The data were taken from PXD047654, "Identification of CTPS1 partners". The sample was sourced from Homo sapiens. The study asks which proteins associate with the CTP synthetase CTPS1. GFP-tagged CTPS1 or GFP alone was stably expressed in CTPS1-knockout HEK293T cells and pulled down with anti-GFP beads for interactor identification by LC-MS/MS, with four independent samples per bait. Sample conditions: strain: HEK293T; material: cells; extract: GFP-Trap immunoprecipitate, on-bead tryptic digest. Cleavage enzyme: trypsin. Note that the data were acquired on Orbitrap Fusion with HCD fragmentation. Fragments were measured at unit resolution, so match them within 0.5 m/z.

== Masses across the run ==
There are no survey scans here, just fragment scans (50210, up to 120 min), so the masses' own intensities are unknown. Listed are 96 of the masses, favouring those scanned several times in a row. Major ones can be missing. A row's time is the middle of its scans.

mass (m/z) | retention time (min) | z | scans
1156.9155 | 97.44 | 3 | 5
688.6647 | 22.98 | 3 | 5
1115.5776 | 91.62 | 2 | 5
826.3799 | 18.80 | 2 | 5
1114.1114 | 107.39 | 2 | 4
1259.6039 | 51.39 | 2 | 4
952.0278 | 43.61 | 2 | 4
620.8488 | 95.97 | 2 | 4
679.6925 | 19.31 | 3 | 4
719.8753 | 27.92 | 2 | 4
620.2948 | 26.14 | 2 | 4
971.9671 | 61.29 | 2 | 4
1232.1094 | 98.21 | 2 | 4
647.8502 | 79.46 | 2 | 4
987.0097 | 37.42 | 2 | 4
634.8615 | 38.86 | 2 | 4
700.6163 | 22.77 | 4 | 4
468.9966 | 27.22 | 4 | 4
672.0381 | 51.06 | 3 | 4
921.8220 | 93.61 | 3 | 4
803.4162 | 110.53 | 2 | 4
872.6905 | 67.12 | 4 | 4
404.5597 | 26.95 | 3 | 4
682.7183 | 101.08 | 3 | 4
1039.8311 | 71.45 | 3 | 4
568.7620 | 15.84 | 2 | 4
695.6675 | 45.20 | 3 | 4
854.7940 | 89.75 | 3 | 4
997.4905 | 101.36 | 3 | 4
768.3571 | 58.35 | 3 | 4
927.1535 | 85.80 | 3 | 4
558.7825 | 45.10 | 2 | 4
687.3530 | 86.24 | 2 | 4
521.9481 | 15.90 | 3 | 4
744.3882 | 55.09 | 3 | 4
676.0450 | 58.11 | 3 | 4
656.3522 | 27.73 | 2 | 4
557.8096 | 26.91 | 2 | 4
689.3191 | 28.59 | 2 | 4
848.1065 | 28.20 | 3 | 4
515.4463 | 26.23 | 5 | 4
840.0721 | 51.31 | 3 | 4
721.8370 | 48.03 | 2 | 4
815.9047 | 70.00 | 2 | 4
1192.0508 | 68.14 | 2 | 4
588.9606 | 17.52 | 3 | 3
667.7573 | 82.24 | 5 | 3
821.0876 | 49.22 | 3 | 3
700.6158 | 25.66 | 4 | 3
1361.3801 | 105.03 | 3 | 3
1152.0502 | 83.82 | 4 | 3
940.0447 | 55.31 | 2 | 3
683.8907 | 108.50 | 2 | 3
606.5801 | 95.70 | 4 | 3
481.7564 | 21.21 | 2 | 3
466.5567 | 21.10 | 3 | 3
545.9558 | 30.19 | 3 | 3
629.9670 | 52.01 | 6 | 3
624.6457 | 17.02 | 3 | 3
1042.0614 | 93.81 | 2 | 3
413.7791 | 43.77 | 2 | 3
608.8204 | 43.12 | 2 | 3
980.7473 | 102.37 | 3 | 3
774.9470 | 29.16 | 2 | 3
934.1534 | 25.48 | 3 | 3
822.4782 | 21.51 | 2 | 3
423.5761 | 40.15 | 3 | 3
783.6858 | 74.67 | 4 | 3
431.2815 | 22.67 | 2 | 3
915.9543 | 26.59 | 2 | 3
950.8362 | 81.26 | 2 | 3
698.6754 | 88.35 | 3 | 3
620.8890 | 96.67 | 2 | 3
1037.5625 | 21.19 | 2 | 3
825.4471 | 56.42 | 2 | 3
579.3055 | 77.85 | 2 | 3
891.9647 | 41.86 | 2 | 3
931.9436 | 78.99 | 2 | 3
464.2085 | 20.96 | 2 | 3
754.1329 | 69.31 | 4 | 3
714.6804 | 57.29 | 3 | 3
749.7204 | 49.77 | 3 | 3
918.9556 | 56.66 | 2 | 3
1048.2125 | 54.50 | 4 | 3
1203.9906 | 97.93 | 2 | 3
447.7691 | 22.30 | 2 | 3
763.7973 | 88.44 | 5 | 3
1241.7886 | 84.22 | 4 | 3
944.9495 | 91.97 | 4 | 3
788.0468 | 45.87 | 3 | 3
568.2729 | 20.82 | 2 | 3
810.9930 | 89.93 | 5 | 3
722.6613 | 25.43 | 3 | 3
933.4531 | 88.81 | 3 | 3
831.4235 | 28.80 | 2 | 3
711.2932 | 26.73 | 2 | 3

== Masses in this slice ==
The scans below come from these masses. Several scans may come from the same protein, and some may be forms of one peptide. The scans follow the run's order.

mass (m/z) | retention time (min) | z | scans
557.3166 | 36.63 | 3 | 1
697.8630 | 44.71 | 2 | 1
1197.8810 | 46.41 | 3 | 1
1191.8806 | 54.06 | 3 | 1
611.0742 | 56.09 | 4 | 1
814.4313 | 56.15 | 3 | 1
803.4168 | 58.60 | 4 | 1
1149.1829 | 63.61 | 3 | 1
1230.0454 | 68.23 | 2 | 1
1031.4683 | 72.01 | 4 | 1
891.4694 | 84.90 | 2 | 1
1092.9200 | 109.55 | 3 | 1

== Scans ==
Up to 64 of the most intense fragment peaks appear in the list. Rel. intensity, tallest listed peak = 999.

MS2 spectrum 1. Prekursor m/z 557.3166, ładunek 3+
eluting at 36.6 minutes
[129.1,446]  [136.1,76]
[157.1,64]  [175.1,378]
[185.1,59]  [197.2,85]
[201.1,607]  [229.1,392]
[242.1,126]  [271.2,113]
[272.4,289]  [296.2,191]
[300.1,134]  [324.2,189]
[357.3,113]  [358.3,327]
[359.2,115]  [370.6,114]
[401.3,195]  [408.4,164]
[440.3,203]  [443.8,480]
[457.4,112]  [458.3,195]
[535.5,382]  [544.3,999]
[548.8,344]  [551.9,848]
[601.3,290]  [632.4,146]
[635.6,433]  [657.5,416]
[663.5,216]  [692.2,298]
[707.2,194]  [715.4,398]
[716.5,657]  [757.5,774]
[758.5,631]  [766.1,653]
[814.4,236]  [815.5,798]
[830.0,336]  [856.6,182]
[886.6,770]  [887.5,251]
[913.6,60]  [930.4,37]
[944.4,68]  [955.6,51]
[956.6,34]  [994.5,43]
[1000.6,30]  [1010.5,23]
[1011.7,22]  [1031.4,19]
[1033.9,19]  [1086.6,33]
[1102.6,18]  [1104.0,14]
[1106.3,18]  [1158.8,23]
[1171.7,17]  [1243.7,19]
Interpretation: RTGIREQLDAELLR [high, 99%]
Source protein: DNA-directed RNA polymerase I subunit RPA43 (POLR1F, Q3B726)
Peak annotations: 175.1 = y1; 401.3 = y3; 201.1 = y3²⁺; 601.3 = y5; 716.5 = y6; 1086.6 = y9; 707.2 = y12²⁺; 757.5 = y13²⁺; 535.5 = b9²⁺; 635.6 = b11²⁺; 692.2 = b12²⁺; 157.1 = y1-H2O; 271.2 = y2-NH3; 129.1 = a1; 357.3 = b6²⁺ or b9³⁺

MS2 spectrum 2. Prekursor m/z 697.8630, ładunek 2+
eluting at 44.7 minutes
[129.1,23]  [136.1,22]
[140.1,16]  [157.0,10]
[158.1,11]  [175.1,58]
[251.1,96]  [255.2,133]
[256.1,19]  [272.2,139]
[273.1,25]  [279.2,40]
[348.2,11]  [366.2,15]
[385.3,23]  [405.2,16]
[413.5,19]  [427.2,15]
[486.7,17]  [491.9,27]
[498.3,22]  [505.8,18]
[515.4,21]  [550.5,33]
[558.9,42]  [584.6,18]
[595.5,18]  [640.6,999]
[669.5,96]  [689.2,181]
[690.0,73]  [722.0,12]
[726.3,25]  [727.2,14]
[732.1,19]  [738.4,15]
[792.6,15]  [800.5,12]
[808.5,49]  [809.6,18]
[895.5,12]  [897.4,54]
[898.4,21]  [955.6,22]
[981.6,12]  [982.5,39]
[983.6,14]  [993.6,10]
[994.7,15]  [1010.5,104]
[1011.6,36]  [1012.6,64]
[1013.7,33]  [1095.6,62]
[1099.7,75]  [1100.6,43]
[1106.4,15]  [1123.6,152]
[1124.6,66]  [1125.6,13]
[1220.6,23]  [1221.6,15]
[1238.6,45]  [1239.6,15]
Interpretation: DYSGFRGNIIPR [high, 99%]
Source protein: La-related protein 4 (LARP4, Q71RC2)
Peak annotations: 175.1 = y1; 272.2 = y2; 385.3 = y3; 498.3 = y4; 669.5 = y6; 515.4 = y9²⁺; 558.9 = y10²⁺; 640.6 = y11²⁺; 279.2 = b2; 726.3 = b6; 897.4 = b8; 1010.5 = b9; 1123.6 = b10; 1220.6 = b11; 255.2 = y2-NH3; 808.5 = y7-NH3; 955.6 = y8-NH3; 1012.6 = y9-NH3; 1099.7 = y10-NH3; 251.1 = a2; 982.5 = a9; 1095.6 = a10; 689.2 = prec-H2O²⁺; 136.1 = imm(Y); 727.2 = b6 M+1; 809.6 = y7-NH3 M+1; 898.4 = b8 M+1; 1011.6 = b9 M+1; 1013.7 = y9-NH3 M+1; 1100.6 = y10-NH3 M+1; 1124.6 = b10 M+1; 1221.6 = b11 M+1

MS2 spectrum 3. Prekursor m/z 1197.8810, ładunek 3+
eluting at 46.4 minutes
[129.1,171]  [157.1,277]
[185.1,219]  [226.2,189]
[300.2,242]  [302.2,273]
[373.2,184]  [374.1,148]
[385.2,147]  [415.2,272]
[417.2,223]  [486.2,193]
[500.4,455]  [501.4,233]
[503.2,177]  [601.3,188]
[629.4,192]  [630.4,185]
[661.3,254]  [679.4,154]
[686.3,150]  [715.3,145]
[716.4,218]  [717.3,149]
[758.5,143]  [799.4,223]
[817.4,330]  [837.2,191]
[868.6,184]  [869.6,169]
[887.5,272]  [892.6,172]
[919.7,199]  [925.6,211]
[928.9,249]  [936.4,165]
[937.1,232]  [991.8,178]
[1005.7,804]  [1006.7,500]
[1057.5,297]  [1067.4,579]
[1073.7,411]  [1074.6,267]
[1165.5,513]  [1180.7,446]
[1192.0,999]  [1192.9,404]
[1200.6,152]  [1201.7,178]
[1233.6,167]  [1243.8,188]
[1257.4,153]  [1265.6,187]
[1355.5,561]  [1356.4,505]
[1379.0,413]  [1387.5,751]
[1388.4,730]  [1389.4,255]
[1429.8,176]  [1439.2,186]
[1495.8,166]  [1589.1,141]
Interpretation: LADDADDTPM[Oxidation]EESALQNTNNAN[Deamidated]GIWEEEPKKK isolated at M+1 [low, 50%] or LADDADDTPM[Oxidation]EESALQNTNNANGIWEEEPKKK isolated at M+2 [very low, 30%]
Source protein: DNA-directed RNA polymerase I subunit RPA43 (POLR1F, Q3B726), if the peptide is right
Peak annotations (first sequence): 500.4 = y4; 629.4 = y5; 758.5 = y6; 887.5 = y7; 1073.7 = y8; 1243.8 = y10; 1429.8 = y12; 937.1 = y16²⁺; 1057.5 = y18²⁺; 1265.6 = y22²⁺; 1387.5 = y24²⁺; 925.6 = y24³⁺; 1495.8 = y26²⁺; 1589.1 = y28²⁺; 185.1 = b2; 300.2 = b3; 415.2 = b4; 486.2 = b5; 601.3 = b6; 716.4 = b7; 817.4 = b8; 129.1 = y1-H2O; 799.4 = b8-H2O; 1165.5 = b22-H2O²⁺; 157.1 = a2; 1192.0 = prec-H2O³⁺; 1074.6 = y8 M+1

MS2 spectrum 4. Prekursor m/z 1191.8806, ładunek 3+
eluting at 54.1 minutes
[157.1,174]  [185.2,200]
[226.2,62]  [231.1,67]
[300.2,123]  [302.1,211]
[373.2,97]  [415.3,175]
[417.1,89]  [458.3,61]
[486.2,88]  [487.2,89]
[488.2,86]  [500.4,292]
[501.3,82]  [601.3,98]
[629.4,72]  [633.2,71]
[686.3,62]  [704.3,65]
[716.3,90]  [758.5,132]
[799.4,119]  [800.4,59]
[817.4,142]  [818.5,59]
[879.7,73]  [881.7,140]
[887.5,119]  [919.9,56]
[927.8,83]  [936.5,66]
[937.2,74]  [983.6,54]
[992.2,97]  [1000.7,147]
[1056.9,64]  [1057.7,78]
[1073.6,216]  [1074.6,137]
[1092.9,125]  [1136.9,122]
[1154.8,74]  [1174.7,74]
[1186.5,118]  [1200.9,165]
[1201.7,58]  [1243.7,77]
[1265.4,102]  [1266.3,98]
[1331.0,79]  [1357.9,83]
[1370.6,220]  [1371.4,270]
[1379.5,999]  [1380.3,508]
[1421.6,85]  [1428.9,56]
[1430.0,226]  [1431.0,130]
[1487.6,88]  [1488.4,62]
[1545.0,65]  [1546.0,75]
Interpretation: LADDADDTPMEESALQNTNNANGIWEEEPKKK [high, 99%]
Source protein: DNA-directed RNA polymerase I subunit RPA43 (POLR1F, Q3B726)
Peak annotations: 500.4 = y4; 629.4 = y5; 758.5 = y6; 887.5 = y7; 1073.6 = y8; 1243.7 = y10; 1357.9 = y11; 1428.9 = y12; 879.7 = y15²⁺; 936.5 = y16²⁺; 1000.7 = y17²⁺; 1056.9 = y18²⁺; 1092.9 = y19²⁺; 1200.9 = y21²⁺; 1265.4 = y22²⁺; 1331.0 = y23²⁺; 1379.5 = y24²⁺; 919.9 = y24³⁺; 1430.0 = y25²⁺; 1487.6 = y26²⁺; 1545.0 = y27²⁺; 185.2 = b2; 300.2 = b3; 415.3 = b4; 486.2 = b5; 601.3 = b6; 716.3 = b7; 817.4 = b8; 1174.7 = b11; 799.4 = b8-H2O; 157.1 = a2; 992.2 = y26³⁺ or y17-NH3²⁺; 501.3 = y4 M+1; 800.4 = b8-H2O M+1; 818.5 = b8 M+1; 1074.6 = y8 M+1

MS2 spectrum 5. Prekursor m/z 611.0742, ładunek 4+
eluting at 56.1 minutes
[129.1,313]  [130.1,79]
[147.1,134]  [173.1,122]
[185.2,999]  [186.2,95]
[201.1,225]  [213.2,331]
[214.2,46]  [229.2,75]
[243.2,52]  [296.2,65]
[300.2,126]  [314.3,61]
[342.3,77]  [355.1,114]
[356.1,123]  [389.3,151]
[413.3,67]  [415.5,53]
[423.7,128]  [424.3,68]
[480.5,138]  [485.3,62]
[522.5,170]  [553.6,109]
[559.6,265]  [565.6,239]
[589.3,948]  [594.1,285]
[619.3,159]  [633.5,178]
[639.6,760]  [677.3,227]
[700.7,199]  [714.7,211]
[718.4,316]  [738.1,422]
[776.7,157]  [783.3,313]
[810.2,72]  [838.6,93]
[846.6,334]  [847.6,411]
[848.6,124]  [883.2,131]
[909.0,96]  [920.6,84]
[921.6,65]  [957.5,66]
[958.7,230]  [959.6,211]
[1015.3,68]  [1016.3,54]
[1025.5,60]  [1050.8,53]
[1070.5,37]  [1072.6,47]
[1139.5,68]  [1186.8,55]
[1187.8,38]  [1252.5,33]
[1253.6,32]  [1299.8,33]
Interpretation: LVEALC[Trioxidation]AEHQINLIKVDDNKK [fairly high, 90%]
Source protein: Small ribosomal subunit protein eS12 (RPS12, P25398)
Peak annotations: 147.1 = y1; 389.3 = y3; 619.3 = y5; 718.4 = y6; 846.6 = y7; 423.7 = y7²⁺; 959.6 = y8; 480.5 = y8²⁺; 1072.6 = y9; 1186.8 = y10; 594.1 = y10²⁺; 1299.8 = y11; 714.7 = y12²⁺; 783.3 = y13²⁺; 522.5 = y13³⁺; 847.6 = y14²⁺; 565.6 = y14³⁺; 883.2 = y15²⁺; 589.3 = y15³⁺; 958.7 = y16²⁺; 639.6 = y16³⁺; 1015.3 = y17²⁺; 1050.8 = y18²⁺; 776.7 = y20³⁺; 213.2 = b2; 342.3 = b3; 413.3 = b4; 129.1 = y1-H2O; 838.6 = y14-H2O²⁺; 185.2 = a2; 314.3 = a3; 677.3 = b6 or y17³⁺; 1187.8 = y10 M+1

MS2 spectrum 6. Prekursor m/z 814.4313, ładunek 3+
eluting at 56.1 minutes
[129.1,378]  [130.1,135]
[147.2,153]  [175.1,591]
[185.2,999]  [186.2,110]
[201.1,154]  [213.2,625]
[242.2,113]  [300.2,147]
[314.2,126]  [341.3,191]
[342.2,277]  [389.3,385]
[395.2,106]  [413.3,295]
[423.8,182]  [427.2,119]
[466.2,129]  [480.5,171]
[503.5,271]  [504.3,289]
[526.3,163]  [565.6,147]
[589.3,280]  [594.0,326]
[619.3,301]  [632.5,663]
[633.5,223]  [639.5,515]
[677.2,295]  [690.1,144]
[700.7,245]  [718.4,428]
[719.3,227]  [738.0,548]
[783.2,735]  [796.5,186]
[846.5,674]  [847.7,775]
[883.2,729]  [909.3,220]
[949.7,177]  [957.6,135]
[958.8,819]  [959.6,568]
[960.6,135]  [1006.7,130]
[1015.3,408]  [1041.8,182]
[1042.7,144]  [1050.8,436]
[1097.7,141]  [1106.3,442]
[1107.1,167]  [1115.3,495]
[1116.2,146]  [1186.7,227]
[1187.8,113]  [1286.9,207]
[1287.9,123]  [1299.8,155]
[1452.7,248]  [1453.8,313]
Same neutral mass as scan 5, in a different charge state and at about the same time. Shared peaks include scan 5's y14²⁺, y14³⁺, y15²⁺, y15³⁺, y16²⁺, y16³⁺, y17²⁺ and y18²⁺.
Interpretation: LVEALC[Trioxidation]AEHQINLIKVDDNKK [fairly high, 90%]
Source protein: Small ribosomal subunit protein eS12 (RPS12, P25398)
Peak annotations: 147.2 = y1; 389.3 = y3; 504.3 = y4; 619.3 = y5; 718.4 = y6; 846.5 = y7; 423.8 = y7²⁺; 959.6 = y8; 480.5 = y8²⁺; 1186.7 = y10; 594.0 = y10²⁺; 1299.8 = y11; 783.2 = y13²⁺; 847.7 = y14²⁺; 565.6 = y14³⁺; 883.2 = y15²⁺; 589.3 = y15³⁺; 958.8 = y16²⁺; 639.5 = y16³⁺; 1015.3 = y17²⁺; 1050.8 = y18²⁺; 1115.3 = y19²⁺; 213.2 = b2; 342.2 = b3; 413.3 = b4; 526.3 = b5; 129.1 = y1-H2O; 949.7 = y16-H2O²⁺; 1041.8 = y18-H2O²⁺; 395.2 = b4-H2O; 185.2 = a2; 314.2 = a3; 677.2 = b6 or y17³⁺; 719.3 = y6 M+1; 960.6 = y8 M+1; 1187.8 = y10 M+1

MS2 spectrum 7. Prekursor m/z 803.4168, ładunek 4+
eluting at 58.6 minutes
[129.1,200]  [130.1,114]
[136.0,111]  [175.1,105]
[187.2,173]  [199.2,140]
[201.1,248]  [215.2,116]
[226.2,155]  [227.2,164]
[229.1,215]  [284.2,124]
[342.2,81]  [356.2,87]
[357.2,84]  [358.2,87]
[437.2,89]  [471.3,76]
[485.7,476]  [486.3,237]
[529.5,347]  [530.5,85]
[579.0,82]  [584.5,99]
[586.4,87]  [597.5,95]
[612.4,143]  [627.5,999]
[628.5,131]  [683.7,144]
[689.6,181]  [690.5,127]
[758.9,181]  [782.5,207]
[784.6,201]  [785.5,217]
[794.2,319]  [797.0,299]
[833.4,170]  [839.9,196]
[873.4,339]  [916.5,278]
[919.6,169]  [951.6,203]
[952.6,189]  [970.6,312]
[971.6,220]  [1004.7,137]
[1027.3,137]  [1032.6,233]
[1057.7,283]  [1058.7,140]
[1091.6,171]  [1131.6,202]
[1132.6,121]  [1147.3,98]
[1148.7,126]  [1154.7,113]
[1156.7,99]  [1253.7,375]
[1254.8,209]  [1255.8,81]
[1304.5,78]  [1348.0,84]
Interpretation: DLIEDSSVQKDGLNQTTIPVSPPSTTKPSR [high, 99%]
Source protein: La-related protein 4 (LARP4, Q71RC2)
Peak annotations: 175.1 = y1; 873.4 = y8; 970.6 = y9; 485.7 = y9²⁺; 1057.7 = y10; 529.5 = y10²⁺; 1156.7 = y11; 579.0 = y11²⁺; 1253.7 = y12; 627.5 = y12²⁺; 1032.6 = y29³⁺; 229.1 = b2; 342.2 = b3; 471.3 = b4; 586.4 = b5; 1304.5 = y25-H2O²⁺; 201.1 = a2; 971.6 = y9 M+1; 1058.7 = y10 M+1; 1254.8 = y12 M+1

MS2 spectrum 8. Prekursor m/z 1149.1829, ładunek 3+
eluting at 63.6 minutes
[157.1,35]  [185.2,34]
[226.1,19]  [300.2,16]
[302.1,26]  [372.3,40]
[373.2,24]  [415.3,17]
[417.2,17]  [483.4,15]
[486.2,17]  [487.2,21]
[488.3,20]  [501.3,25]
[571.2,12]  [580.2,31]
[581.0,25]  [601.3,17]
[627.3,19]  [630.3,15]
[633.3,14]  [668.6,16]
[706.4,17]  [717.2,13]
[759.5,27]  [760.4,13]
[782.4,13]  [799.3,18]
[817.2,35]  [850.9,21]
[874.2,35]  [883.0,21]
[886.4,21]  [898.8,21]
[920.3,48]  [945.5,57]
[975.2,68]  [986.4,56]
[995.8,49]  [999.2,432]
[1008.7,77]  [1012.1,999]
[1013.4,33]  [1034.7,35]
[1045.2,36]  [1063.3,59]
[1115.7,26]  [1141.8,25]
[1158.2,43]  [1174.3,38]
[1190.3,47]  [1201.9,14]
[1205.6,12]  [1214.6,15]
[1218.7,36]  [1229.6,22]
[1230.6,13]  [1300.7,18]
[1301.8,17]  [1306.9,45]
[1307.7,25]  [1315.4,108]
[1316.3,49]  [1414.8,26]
Relative to scan 4, the neutral mass is about 128.09 Da lighter. Recurring here: that scan's b2, b8 and b11. Moved by the same mass: scan 4's y4 to 372.3 (y3 here), y5 to 501.3 (y4 here), y7 to 759.5 (y6 here), y8 to 945.5 (y7 here), y10 to 1115.7 (y9 here).
Interpretation: LADDADDTPMEESALQNTNNANGIWEEEPKK [high, 99%]
Source protein: DNA-directed RNA polymerase I subunit RPA43 (POLR1F, Q3B726)
Peak annotations: 372.3 = y3; 501.3 = y4; 759.5 = y6; 945.5 = y7; 1115.7 = y9; 1229.6 = y10; 1315.4 = y23²⁺; 185.2 = b2; 817.2 = b8; 1045.2 = b10; 1174.3 = b11; 157.1 = a2; 886.4 = a9; 760.4 = y6 M+1; 1230.6 = y10 M+1

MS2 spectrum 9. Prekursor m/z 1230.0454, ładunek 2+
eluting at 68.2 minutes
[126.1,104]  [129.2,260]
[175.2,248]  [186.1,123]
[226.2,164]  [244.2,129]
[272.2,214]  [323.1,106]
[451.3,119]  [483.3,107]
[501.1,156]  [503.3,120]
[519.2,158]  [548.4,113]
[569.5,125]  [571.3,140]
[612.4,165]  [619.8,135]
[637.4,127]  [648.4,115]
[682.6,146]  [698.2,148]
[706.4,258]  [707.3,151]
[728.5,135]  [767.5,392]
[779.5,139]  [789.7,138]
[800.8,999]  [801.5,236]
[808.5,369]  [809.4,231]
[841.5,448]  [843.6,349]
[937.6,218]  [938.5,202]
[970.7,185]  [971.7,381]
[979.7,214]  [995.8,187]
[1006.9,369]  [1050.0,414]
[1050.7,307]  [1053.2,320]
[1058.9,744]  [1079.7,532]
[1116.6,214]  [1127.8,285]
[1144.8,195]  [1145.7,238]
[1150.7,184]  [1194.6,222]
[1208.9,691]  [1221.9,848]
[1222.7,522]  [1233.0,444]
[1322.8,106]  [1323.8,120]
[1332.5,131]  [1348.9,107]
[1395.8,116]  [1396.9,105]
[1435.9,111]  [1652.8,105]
Interpretation: [Acetyl]-MESEMETQSARAEEGFTQVTR [fairly high, 90%]
Source protein: RNA-binding protein PNO1 (PNO1, Q9NRX1)
Peak annotations: 175.2 = y1; 503.3 = y4; 808.5 = y7; 937.6 = y8; 569.5 = y10²⁺; 519.2 = b4; 779.5 = b6; 1322.8 = b11; 501.1 = b4-H2O; 809.4 = y7 M+1

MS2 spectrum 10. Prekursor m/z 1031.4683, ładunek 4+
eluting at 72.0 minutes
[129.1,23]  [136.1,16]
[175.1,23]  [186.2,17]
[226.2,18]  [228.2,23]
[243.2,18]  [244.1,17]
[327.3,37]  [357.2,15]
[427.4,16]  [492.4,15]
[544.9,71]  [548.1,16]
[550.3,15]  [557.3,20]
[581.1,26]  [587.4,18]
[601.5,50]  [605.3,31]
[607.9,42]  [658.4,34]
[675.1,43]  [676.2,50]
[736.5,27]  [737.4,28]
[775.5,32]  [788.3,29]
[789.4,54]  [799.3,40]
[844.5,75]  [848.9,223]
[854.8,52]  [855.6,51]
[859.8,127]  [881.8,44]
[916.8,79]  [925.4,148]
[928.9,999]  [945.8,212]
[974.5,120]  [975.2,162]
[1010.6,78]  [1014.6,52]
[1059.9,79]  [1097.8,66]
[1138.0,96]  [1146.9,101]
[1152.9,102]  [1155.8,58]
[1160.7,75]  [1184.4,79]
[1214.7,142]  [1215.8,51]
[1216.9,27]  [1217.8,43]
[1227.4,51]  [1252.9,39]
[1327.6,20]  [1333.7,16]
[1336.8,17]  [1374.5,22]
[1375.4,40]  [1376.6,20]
Interpretation: none found

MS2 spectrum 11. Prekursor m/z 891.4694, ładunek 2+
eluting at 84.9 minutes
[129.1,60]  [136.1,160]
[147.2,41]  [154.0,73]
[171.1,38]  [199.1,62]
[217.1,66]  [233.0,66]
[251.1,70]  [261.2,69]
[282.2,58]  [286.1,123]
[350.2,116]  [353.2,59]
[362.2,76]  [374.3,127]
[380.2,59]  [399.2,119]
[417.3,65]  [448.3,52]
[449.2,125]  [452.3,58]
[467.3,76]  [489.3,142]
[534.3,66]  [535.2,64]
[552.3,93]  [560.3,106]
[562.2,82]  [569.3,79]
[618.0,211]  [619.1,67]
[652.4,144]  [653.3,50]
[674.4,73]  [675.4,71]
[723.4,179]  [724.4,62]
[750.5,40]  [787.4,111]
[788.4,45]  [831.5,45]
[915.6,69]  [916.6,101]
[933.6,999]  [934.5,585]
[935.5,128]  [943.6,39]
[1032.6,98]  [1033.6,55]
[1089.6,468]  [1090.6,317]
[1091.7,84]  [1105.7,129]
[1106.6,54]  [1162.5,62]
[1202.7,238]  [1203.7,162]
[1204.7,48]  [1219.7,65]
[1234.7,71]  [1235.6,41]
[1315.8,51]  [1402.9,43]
Interpretation: YSESLLGVPIAYDNIK [high, 99%]
Source protein: DNA-directed RNA polymerase I subunit RPA43 (POLR1F, Q3B726)
Peak annotations: 147.2 = y1; 374.3 = y3; 489.3 = y4; 652.4 = y5; 723.4 = y6; 933.6 = y8; 1032.6 = y9; 1089.6 = y10; 1202.7 = y11; 1315.8 = y12; 1402.9 = y13; 251.1 = b2; 380.2 = b3; 750.5 = b7; 129.1 = y1-H2O; 915.6 = y8-H2O; 916.6 = y8-NH3; 233.0 = b2-H2O; 362.2 = b3-H2O; 449.2 = b4-H2O; 562.2 = b5-H2O; 831.5 = b8-H2O; 552.3 = a5; 653.3 = y5 M+1; 724.4 = y6 M+1; 934.5 = y8 M+1; 1033.6 = y9 M+1; 1090.6 = y10 M+1; 1203.7 = y11 M+1

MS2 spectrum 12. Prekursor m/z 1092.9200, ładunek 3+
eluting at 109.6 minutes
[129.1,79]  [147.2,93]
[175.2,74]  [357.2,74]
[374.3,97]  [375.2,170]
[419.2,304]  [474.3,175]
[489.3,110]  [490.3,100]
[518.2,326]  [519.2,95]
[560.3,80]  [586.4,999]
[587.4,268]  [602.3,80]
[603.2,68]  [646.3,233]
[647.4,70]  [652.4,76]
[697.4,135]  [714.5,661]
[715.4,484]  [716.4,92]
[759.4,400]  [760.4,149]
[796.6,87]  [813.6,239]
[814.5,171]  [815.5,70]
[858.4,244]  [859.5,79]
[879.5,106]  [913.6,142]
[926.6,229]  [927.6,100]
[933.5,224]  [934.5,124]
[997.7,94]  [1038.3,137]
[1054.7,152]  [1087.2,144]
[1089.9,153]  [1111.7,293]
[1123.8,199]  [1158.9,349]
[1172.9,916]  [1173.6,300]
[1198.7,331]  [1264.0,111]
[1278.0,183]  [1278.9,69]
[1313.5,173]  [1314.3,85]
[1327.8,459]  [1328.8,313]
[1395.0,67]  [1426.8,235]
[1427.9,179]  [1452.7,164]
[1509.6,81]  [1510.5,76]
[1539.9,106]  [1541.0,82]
Against scan 11, the neutral mass is about 1494.81 Da heavier. Shared peaks include that scan's y1, y3, y4, y5 and y8.
Interpretation: TGIREQLDAELLRYSESLLGVPIAYDNIK [fairly high, 90%]
Source protein: DNA-directed RNA polymerase I subunit RPA43 (POLR1F, Q3B726)
Peak annotations: 147.2 = y1; 374.3 = y3; 489.3 = y4; 652.4 = y5; 419.2 = y7²⁺; 933.5 = y8; 913.6 = b8; 1038.3 = b18²⁺; 1172.9 = b21²⁺; 1278.0 = b23²⁺; 1313.5 = b24²⁺; 1395.0 = b25²⁺; 1452.7 = b26²⁺; 1509.6 = b27²⁺; 129.1 = y1-H2O; 357.2 = y3-NH3; 1173.6 = y21-H2O²⁺; 1087.2 = prec-H2O³⁺; 934.5 = y8 M+1

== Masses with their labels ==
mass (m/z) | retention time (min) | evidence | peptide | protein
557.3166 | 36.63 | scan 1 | RTGIREQLDAELLR | POLR1F
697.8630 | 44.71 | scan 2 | DYSGFRGNIIPR | LARP4
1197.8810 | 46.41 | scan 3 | LADDADDTPM[Oxidation]EESALQNTNNAN[Deamidated]GIWEEEPKKK isolated at M+1 (only a guess) | POLR1F, if the peptide is right
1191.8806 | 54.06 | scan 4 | LADDADDTPMEESALQNTNNANGIWEEEPKKK | POLR1F
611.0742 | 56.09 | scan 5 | LVEALC[Trioxidation]AEHQINLIKVDDNKK | RPS12
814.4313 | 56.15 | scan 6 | LVEALC[Trioxidation]AEHQINLIKVDDNKK | RPS12
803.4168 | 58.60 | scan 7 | DLIEDSSVQKDGLNQTTIPVSPPSTTKPSR | LARP4
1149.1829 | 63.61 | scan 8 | LADDADDTPMEESALQNTNNANGIWEEEPKK | POLR1F
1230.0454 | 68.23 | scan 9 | [Acetyl]-MESEMETQSARAEEGFTQVTR | PNO1
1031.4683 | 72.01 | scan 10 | not assigned | -
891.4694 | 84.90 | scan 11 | YSESLLGVPIAYDNIK | POLR1F
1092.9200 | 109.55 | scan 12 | TGIREQLDAELLRYSESLLGVPIAYDNIK | POLR1F

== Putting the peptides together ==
- Scans 1, 4, 8, 11 and 12: 5 peptides of DNA-directed RNA polymerase I subunit RPA43 (POLR1F, Q3B726). These scans cover residues 68-97 and 247-278 of its 338 residues. Scan 3 may belong here too.
- Scans 2 and 7: 2 peptides of La-related protein 4 (LARP4, Q71RC2). These scans cover residues 563-592 and 675-686 of its 724 residues.